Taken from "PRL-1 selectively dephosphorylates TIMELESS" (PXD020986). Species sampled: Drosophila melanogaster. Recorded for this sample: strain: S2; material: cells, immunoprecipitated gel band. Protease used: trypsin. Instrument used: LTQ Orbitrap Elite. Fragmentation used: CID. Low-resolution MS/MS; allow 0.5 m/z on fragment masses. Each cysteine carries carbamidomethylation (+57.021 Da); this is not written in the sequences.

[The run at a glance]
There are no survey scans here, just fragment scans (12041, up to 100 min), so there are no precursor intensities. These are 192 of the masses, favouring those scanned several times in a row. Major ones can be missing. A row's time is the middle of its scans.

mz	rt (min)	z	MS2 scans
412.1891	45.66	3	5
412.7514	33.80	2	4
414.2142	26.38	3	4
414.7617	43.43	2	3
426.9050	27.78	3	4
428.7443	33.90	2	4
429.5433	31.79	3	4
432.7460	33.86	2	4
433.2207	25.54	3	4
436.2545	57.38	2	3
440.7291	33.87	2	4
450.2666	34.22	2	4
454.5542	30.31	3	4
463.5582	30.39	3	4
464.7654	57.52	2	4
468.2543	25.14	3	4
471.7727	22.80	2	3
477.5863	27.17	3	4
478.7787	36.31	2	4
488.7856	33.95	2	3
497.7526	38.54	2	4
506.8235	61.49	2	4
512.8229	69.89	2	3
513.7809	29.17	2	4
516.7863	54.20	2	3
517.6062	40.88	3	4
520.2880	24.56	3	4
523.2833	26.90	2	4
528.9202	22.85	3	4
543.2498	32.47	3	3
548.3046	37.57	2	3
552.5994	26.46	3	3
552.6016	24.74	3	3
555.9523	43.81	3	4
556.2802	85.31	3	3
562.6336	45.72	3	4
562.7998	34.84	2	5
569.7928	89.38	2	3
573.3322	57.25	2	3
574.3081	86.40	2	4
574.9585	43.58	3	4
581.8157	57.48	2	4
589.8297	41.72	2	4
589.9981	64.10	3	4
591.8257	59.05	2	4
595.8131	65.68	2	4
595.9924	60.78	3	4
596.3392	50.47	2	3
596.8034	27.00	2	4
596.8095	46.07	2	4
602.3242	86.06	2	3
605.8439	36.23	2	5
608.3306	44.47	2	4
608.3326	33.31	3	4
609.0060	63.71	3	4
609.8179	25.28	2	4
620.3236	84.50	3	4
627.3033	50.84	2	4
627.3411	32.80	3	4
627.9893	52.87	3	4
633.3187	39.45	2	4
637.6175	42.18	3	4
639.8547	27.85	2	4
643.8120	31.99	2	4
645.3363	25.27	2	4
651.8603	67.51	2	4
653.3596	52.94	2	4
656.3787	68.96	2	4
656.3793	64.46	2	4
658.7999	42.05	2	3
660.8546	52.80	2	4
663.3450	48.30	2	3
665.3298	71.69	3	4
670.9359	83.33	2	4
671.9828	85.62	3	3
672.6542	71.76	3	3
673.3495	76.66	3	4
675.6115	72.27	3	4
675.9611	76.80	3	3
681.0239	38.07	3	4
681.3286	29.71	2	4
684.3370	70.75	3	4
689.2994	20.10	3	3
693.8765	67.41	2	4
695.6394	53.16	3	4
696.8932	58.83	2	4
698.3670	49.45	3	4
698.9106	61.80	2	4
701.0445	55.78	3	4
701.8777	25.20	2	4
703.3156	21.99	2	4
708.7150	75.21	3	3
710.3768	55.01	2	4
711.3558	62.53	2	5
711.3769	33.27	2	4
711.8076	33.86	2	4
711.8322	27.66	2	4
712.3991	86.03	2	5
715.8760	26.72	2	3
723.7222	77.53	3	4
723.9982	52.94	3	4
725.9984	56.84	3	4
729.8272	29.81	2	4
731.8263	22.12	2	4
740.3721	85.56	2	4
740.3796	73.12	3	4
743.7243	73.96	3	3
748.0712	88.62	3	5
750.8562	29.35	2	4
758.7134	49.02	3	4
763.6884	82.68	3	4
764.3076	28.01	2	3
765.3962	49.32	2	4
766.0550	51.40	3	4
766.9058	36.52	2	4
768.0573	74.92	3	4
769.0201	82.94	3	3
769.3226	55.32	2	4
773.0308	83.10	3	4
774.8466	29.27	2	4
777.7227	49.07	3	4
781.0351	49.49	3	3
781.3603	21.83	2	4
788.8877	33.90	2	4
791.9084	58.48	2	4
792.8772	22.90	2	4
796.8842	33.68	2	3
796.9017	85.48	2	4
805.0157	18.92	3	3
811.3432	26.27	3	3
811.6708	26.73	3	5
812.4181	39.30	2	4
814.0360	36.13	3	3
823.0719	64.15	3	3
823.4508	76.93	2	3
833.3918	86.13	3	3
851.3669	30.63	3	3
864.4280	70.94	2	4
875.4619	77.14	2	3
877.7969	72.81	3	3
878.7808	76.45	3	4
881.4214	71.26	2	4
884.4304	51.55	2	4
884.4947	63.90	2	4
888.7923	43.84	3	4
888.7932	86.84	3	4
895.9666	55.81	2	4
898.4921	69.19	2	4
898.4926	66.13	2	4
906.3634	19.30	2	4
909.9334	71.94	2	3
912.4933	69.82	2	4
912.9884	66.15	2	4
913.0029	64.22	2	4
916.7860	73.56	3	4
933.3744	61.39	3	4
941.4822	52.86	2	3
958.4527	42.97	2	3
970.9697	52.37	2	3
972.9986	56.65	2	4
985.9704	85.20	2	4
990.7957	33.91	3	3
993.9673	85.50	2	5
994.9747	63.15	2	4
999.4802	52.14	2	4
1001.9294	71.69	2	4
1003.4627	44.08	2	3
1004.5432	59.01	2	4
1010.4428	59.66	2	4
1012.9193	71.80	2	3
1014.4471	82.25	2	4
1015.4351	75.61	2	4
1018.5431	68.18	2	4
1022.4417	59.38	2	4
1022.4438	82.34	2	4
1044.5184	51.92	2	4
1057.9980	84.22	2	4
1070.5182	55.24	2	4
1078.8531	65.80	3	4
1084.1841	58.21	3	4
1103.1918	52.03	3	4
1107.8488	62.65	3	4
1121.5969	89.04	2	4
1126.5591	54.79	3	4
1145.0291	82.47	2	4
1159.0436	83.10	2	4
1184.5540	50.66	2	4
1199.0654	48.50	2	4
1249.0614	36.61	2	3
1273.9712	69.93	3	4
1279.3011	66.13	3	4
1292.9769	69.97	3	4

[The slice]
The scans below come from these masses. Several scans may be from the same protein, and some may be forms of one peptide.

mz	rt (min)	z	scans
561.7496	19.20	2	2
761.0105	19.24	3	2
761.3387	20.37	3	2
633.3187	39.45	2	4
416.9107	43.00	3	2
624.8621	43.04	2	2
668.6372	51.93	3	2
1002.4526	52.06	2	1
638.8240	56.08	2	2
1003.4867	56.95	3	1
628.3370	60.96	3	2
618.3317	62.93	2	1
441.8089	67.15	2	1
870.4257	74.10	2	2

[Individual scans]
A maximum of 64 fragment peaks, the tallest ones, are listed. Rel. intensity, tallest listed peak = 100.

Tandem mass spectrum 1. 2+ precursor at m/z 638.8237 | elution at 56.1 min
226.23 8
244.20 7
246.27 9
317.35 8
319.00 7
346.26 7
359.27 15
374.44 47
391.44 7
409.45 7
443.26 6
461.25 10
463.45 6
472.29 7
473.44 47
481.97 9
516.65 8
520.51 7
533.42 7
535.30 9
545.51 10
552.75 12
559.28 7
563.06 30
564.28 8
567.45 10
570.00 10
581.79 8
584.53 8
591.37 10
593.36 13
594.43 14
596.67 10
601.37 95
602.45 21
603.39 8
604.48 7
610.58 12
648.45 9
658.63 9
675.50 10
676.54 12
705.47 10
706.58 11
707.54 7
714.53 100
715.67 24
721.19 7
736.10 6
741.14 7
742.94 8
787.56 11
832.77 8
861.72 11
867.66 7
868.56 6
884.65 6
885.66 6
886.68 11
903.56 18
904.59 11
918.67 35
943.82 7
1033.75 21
Peak annotations:
226.23  b2-H2O
244.20  b2
246.27  y2
317.35  y3
359.27  b3
374.44  y4
473.44  y5
535.30  a5
545.51  b5-H2O
584.53  y6-NH3
601.37  y6
602.45  y6 iso1
610.58  y11²⁺
676.54  b6
714.53  y7
715.67  y7 iso1
787.56  b7-NH3
861.72  y8
886.68  b8-NH3
903.56  b8
904.59  b8 iso1
918.67  y9
1033.75  y10
Possible peptides: {"GWDGFLQVGAAR": "high, 99%"}
Source protein: Mediator of RNA polymerase II transcription subunit 13 (skd, Q7KTX8)

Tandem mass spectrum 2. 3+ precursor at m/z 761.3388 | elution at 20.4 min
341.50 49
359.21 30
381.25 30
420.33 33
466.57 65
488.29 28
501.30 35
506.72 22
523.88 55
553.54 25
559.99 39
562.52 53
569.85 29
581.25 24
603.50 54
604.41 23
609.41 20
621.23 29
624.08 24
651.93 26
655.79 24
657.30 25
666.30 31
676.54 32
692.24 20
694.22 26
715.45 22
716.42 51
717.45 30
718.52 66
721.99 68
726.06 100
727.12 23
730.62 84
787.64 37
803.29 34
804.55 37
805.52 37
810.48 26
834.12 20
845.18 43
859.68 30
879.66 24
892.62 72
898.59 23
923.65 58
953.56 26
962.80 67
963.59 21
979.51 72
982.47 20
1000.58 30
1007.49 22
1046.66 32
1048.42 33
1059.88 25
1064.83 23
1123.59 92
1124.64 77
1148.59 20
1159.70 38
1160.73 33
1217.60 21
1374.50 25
Peak annotations:
359.21  b3 or b7²⁺
523.88  b10²⁺
553.54  y10-H2O²⁺
562.52  y10²⁺
603.50  y4
604.41  y4 iso1
694.22  y19³⁺
718.52  y5
804.55  b8
805.52  y6
892.62  y7
953.56  y18-H2O²⁺
962.80  y18²⁺
979.51  y8
1046.66  b10
1123.59  y10
1124.64  y10 iso1
1159.70  b11
1160.73  b11 iso1
Possible peptides: {"SDRPSSSSQNIGSSSSN[+0.9840]YHQR": "medium, 65%", "SDRPSSSSQNIGSSSSNYHQ[+0.9840]R": "very low, 30%"}
Source protein: Ciz1 zinc finger protein, isoform A (Ciz1, Q9VT61)

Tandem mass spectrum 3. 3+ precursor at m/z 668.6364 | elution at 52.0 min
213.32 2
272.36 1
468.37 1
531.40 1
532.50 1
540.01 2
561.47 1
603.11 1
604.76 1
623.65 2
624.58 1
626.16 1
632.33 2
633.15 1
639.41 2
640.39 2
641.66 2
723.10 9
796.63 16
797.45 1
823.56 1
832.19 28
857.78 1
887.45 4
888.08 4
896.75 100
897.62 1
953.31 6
Peak annotations:
723.10  y11²⁺
796.63  y12²⁺
832.19  y13²⁺
887.45  y14-H2O²⁺
896.75  y14²⁺
953.31  y15²⁺
Possible peptides: {"VIEAFYCELCNHYSAK": "fairly high, 90%"}
Source protein: Ciz1 zinc finger protein, isoform A (Ciz1, Q9VT61)

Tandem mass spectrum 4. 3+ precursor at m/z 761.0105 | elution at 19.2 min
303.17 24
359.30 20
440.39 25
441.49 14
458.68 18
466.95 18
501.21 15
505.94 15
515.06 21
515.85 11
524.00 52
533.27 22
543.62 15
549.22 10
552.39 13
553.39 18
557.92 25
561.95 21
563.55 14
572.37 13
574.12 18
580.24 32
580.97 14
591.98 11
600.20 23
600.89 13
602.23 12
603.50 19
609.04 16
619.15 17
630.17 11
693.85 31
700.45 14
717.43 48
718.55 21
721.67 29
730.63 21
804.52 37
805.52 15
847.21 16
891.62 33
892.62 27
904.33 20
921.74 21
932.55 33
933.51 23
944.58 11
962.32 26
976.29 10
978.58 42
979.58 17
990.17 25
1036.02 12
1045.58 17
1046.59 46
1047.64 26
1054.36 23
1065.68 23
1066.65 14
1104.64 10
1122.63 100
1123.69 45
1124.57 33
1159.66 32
Peak annotations:
303.17  y2
440.39  y3
466.95  b9²⁺
524.00  b10²⁺
561.95  y10²⁺
580.24  b11²⁺
603.50  y4
609.04  b12²⁺
693.85  y19³⁺
700.45  b7-NH3 or y5-NH3
717.43  y5 or b7
730.63  b15-H2O²⁺ or y13-H2O²⁺
804.52  y6 or b8
891.62  y7
921.74  b18²⁺
932.55  b9
933.51  b9 iso1
962.32  y18²⁺
978.58  y8
979.58  y8 iso1
990.17  b19²⁺
1046.59  b10
1054.36  b20²⁺
1065.68  y9
1066.65  y9 iso1
1122.63  y10
1123.69  y10 iso1
1159.66  b11
Possible peptides: {"SDRPSSSSQNIGSSSSNYHQR": "high, 99%"}
Source protein: Ciz1 zinc finger protein, isoform A (Ciz1, Q9VT61)

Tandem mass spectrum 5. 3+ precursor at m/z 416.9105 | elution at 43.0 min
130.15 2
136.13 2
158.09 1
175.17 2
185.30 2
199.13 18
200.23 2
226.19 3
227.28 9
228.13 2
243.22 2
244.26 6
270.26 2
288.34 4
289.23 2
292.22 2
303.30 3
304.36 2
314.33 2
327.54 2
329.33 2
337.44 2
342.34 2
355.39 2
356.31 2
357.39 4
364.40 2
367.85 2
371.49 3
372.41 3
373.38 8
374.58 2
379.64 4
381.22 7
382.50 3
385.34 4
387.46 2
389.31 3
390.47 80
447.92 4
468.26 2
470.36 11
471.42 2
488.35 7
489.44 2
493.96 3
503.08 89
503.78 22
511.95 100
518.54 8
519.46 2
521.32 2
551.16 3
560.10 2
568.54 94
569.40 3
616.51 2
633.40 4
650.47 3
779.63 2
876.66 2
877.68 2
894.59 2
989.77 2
Peak annotations:
199.13  a2
227.28  b2
373.38  y3
390.47  y6²⁺
447.92  y7²⁺
470.36  b4
488.35  y4
489.44  y4 iso1
503.08  y8-H2O²⁺
511.95  y8²⁺
568.54  y9²⁺
616.51  y5
633.40  b5
779.63  y6
894.59  y7
Possible peptides: {"IIQDYKDILK": "high, 99%"}
Source protein: histone acetyltransferase (nej, M9MS40)

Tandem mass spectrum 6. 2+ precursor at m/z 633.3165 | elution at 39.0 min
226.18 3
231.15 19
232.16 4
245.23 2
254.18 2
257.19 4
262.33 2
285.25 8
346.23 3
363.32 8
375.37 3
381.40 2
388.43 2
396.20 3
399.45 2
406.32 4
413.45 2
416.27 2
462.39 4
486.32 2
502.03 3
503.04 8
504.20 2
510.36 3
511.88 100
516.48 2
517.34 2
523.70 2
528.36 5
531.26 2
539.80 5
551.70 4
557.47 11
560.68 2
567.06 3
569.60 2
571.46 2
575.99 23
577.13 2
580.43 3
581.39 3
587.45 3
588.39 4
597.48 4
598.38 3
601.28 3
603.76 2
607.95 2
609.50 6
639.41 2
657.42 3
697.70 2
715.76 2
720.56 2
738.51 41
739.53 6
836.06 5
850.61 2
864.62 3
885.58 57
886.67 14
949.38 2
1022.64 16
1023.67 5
Peak annotations:
226.18  b2-H2O
363.32  b3-H2O
375.37  y3
381.40  b3
462.39  y4
503.04  y8-H2O²⁺
510.36  b4-H2O
511.88  y8²⁺
528.36  b4
575.99  y9²⁺
609.50  y5
639.41  b5-H2O
657.42  b5
720.56  y6-H2O
738.51  y6
739.53  y6 iso1
885.58  y7
886.67  y7 iso1
1022.64  y8
1023.67  y8 iso1
Possible peptides: {"DKHFEFSSLR": "high, 99%"}
Source protein: histone acetyltransferase (nej, M9MS40)

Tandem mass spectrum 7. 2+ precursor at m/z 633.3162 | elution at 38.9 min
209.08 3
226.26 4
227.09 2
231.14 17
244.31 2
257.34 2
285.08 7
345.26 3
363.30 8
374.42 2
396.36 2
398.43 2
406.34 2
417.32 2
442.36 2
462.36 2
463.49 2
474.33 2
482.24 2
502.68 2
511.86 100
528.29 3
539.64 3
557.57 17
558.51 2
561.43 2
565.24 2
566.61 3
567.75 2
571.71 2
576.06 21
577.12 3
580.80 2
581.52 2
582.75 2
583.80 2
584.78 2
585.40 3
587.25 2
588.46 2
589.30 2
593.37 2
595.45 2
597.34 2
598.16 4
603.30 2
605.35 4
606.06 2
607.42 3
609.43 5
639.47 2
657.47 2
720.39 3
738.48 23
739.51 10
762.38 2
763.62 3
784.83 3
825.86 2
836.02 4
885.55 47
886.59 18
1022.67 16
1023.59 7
Same precursor as scan 6 and at about the same time. Shared peaks include scan 6's b5, y4, y5, y6, y7, y8, y8²⁺ and y9²⁺.
Peak annotations:
226.26  b2-H2O
244.31  b2
363.30  b3-H2O
462.36  y4
511.86  y8²⁺
528.29  b4
576.06  y9²⁺
609.43  y5
639.47  b5-H2O
657.47  b5
720.39  y6-H2O
738.48  y6
739.51  y6 iso1
885.55  y7
886.59  y7 iso1
1022.67  y8
1023.59  y8 iso1
Possible peptides: {"DKHFEFSSLR": "high, 99%"}
Source protein: histone acetyltransferase (nej, M9MS40)

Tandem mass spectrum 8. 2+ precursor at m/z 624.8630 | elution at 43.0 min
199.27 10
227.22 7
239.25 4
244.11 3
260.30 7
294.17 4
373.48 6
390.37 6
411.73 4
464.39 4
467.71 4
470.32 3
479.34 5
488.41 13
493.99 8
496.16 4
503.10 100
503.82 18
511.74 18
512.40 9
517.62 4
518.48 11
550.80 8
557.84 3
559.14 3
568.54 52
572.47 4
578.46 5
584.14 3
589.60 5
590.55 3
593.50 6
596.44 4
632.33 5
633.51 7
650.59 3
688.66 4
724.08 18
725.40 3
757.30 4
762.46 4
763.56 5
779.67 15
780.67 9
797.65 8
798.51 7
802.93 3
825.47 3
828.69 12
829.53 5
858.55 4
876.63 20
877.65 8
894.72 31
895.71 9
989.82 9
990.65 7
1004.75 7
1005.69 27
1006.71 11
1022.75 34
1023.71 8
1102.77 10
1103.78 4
The same neutral mass as scan 5, at another charge and at about the same time. The peaks in common include scan 5's b2, b5, y3, y4, y6, y6²⁺, y7 and y9²⁺.
Peak annotations:
199.27  a2
227.22  b2
260.30  y2
373.48  y3
390.37  y6²⁺
488.41  y4
503.10  y8-H2O²⁺
568.54  y9²⁺
633.51  b5
779.67  y6
780.67  y6 iso1
858.55  b7-H2O
876.63  b7
894.72  y7
895.71  y7 iso1
989.82  b8
990.65  b8 iso1
1004.75  y8-H2O
1005.69  y8-NH3
1006.71  y8-NH3 iso1
1022.75  y8
1023.71  y8 iso1
1102.77  b9
1103.78  b9 iso1
Possible peptides: {"IIQDYKDILK": "high, 99%"}
Source protein: histone acetyltransferase (nej, M9MS40)

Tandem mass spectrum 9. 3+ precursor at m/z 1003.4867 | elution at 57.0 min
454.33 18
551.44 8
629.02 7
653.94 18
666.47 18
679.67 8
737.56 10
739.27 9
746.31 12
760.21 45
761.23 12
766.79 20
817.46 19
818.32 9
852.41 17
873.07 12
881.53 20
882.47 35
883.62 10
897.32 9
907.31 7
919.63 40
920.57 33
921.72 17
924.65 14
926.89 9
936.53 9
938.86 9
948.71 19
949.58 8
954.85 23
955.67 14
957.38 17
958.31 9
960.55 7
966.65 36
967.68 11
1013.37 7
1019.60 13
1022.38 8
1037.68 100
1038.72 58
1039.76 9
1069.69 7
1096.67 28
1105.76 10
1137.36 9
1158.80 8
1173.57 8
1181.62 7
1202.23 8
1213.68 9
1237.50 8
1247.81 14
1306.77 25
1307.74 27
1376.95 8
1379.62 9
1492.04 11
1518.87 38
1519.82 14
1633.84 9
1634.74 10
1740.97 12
Peak annotations:
653.94  y11²⁺
679.67  b14-H2O²⁺
746.31  b15²⁺
760.21  y13²⁺
817.46  y14²⁺
852.41  b17²⁺
881.53  y15²⁺
882.47  y7
883.62  y7 iso1
957.38  b19²⁺
966.65  b10
967.68  b10 iso1
1019.60  b11-H2O
1022.38  y18²⁺
1037.68  b11
1038.72  b11 iso1
1069.69  y19-H2O²⁺
1096.67  y9
1247.81  b13
1306.77  y11
1518.87  y13
1519.82  y13 iso1
1633.84  y14
1634.74  y14 iso1
Possible peptides: {"LHSAQSAASLAPIQDPDPLLTCDLM[+15.9949]DGR": "fairly high, 90%"}
Source protein: histone acetyltransferase (nej, M9MS40)

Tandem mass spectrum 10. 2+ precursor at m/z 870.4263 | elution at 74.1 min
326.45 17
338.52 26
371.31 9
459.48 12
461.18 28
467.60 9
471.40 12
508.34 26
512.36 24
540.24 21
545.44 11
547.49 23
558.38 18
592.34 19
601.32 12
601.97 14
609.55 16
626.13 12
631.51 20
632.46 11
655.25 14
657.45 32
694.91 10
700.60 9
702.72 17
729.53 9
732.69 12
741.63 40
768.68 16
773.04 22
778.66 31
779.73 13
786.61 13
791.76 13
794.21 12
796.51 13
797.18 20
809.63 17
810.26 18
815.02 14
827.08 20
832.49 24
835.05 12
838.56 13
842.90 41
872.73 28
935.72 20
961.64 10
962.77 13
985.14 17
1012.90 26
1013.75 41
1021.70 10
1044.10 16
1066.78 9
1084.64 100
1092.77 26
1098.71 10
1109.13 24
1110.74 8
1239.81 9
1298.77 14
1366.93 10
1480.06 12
Peak annotations:
471.40  b4
631.51  y5
632.46  y5 iso1
657.45  b5
700.60  a6
778.66  y6
779.73  y6 iso1
962.77  b8
Possible peptides: {"ILEDWASFFPLCNK": "low, 45%"}
Source protein: Mediator of RNA polymerase II transcription subunit 13 (skd, Q7KTX8), if the peptide is right

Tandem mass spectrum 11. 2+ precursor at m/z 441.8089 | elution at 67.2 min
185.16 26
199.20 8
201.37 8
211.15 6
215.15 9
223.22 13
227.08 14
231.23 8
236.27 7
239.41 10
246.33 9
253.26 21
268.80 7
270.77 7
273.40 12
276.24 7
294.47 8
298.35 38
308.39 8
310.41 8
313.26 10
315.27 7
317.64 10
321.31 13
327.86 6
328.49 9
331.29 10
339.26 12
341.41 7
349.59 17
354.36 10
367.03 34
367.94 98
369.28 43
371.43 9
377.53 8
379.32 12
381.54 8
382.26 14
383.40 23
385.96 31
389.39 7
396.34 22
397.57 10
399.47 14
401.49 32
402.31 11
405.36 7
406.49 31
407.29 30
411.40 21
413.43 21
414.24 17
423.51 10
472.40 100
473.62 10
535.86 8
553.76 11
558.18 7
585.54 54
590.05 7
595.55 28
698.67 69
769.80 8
Peak annotations:
185.16  b2
298.35  b3
383.40  y3-H2O or a4
401.49  y3
402.31  y3 iso1
411.40  b4
472.40  y4
585.54  y5
595.55  b6
698.67  y6
Possible peptides: {"LALIALLR": "fairly high, 85%"}
Source protein: Mediator of RNA polymerase II transcription subunit 13 (skd, Q7KTX8)

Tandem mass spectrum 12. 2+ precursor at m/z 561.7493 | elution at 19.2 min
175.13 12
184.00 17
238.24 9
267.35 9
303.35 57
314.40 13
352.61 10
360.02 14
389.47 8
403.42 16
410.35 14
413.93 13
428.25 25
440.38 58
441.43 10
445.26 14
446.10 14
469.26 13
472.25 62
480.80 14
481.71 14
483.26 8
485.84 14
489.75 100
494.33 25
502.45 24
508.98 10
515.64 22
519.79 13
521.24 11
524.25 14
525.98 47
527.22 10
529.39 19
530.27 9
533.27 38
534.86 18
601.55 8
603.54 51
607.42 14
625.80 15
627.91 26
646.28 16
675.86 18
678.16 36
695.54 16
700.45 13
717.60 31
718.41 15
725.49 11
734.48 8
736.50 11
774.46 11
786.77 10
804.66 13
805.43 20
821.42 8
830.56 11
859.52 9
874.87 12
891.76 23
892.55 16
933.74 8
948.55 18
Relative to scan 4, the neutral mass is about 1158.53 Da lighter. Shared peaks include that scan's y2, y3 and y4.
Peak annotations:
303.35  y2
440.38  y3
441.43  y3 iso1
489.75  y8²⁺
502.45  b6-H2O
533.27  y9²⁺
603.54  y4
700.45  y5-NH3
717.60  y5
718.41  y5 iso1
804.66  y6
948.55  b9
Possible peptides: {"GSSSSNYHQR": "high, 99%"}
Source protein: Ciz1 zinc finger protein, isoform A (Ciz1, Q9VT61)

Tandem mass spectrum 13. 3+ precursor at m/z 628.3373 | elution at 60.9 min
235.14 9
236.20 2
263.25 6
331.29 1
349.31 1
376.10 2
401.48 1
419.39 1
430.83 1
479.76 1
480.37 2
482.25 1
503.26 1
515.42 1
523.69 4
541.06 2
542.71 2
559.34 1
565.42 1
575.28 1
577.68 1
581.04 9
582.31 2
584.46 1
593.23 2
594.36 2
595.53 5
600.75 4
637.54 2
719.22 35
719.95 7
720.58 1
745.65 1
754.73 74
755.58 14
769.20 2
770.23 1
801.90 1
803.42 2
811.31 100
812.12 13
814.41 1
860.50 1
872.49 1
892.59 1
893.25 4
Peak annotations:
235.14  a2
263.25  b2
523.69  y8²⁺
541.06  y13³⁺
581.04  y9²⁺
582.31  a5
595.53  y14³⁺
637.54  y10²⁺
719.22  y11²⁺
754.73  y12²⁺
811.31  y13²⁺
Possible peptides: {"VYIAYLDSVHFFRPR": "high, 99%"}
Source protein: histone acetyltransferase (nej, M9MS40)

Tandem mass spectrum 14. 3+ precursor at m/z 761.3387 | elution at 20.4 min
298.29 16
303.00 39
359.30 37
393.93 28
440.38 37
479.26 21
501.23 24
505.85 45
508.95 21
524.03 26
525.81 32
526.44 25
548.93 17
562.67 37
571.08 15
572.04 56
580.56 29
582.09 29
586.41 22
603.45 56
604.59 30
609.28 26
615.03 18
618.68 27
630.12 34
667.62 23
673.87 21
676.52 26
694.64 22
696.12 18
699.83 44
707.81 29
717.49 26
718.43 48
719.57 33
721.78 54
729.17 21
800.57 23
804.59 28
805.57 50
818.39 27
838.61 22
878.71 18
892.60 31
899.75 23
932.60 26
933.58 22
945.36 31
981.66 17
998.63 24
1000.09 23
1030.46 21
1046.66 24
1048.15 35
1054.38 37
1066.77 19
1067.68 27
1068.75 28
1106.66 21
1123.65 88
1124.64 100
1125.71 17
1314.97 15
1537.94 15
Relative to scan 4, this peptide measures about 0.98 Da heavier. Recurring here: that scan's b9, b10, b10²⁺, b11²⁺, b20²⁺, y3 and y4.
Peak annotations:
359.30  b3
440.38  y3
524.03  b10²⁺
526.44  b5-NH3
562.67  y10²⁺
580.56  b11²⁺
586.41  y4-NH3
603.45  y4
696.12  b14²⁺
717.49  b7
718.43  y5
804.59  b8
805.57  y6
892.60  y7
932.60  b9
981.66  b19-H2O²⁺
1046.66  b10
1054.38  b20²⁺
1066.77  y9
1123.65  y10
Possible peptides: {"SDRPSSSSQNIGSSSSN[+0.9840]YHQR": "fairly high, 95%"}
Source protein: Ciz1 zinc finger protein, isoform A (Ciz1, Q9VT61)

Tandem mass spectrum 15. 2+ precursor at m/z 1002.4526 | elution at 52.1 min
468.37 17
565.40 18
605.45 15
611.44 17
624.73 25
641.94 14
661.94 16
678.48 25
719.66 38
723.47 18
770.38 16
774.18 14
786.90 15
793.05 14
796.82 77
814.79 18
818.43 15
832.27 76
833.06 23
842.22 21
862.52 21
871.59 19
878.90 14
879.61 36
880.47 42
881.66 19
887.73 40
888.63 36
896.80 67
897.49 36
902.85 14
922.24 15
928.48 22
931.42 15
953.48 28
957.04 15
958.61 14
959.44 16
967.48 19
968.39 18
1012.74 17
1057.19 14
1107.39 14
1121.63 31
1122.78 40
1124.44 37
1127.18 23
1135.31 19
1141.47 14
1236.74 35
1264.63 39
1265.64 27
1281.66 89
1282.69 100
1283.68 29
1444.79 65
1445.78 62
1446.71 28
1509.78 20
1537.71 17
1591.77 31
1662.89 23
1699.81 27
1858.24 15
The same neutral mass as scan 3, at another charge and at about the same time. Recurring here: scan 3's y12²⁺, y13²⁺ and y14²⁺.
Peak annotations:
468.37  y4
605.45  y5
723.47  b6
796.82  y12²⁺
832.27  y13²⁺
862.52  y7-NH3
879.61  y7
896.80  y14²⁺
1121.63  y9
1264.63  y10-NH3
1265.64  y10-NH3 iso1
1281.66  y10
1444.79  y11
1445.78  y11 iso1
1591.77  y12
1662.89  y13
1699.81  b13
Possible peptides: {"VIEAFYCELCNHYSAK": "high, 99%"}
Source protein: Ciz1 zinc finger protein, isoform A (Ciz1, Q9VT61)

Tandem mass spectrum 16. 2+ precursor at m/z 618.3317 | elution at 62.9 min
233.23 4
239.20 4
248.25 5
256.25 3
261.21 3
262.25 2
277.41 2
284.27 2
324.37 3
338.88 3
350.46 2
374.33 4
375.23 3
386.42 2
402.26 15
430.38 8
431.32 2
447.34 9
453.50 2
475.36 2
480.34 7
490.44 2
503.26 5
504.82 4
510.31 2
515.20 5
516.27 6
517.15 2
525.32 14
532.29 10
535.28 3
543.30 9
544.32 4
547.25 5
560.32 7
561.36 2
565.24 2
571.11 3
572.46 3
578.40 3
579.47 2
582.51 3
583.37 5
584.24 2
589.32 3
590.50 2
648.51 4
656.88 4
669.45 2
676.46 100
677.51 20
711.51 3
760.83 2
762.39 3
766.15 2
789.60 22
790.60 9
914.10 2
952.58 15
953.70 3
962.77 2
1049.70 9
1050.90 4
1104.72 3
Peak annotations:
256.25  a2
284.27  b2
338.88  y6²⁺
447.34  b3
480.34  y4
525.32  y9²⁺
532.29  a4
543.30  b4-NH3
560.32  b4
676.46  y6
677.51  y6 iso1
789.60  y7
790.60  y7 iso1
952.58  y8
953.70  y8 iso1
1049.70  y9
1050.90  y9 iso1
Possible peptides: {"WPYLPVGFTR": "high, 99%"}
Source protein: Mediator of RNA polymerase II transcription subunit 13 (skd, Q7KTX8)

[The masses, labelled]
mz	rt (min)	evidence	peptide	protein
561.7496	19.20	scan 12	GSSSSNYHQR	Ciz1
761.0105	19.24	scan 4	SDRPSSSSQNIGSSSSNYHQR	Ciz1
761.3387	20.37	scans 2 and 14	SDRPSSSSQNIGSSSSN[+0.9840]YHQR	Ciz1
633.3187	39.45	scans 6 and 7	DKHFEFSSLR	nej
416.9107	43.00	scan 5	IIQDYKDILK	nej
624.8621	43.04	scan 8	IIQDYKDILK	nej
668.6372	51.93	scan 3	VIEAFYCELCNHYSAK	Ciz1
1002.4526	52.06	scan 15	VIEAFYCELCNHYSAK	Ciz1
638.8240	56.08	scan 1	GWDGFLQVGAAR	skd
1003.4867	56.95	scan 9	LHSAQSAASLAPIQDPDPLLTCDLM[+15.9949]DGR	nej
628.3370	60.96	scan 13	VYIAYLDSVHFFRPR	nej
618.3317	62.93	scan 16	WPYLPVGFTR	skd
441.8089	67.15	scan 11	LALIALLR	skd
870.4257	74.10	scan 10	ILEDWASFFPLCNK (only a guess)	skd, if the peptide is right

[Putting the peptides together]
- Scans 1, 11 and 16: 3 peptides of Mediator of RNA polymerase II transcription subunit 13 (skd, Q7KTX8). These scans cover residues 1775-1784, 1924-1935 and 2103-2110 of its 2618 residues. Scan 10 may belong here too.
- Scans 2, 3, 4, 12, 14 and 15: 3 peptides of Ciz1 zinc finger protein, isoform A (Ciz1, Q9VT61). These scans cover residues 128-148 and 668-683 of its 919 residues.
- Scans 5, 6, 7, 8, 9 and 13: 4 peptides of histone acetyltransferase (nej, M9MS40). These scans cover residues 2056-2070, 2142-2151, 2271-2298 and 2307-2316 of its 3282 residues.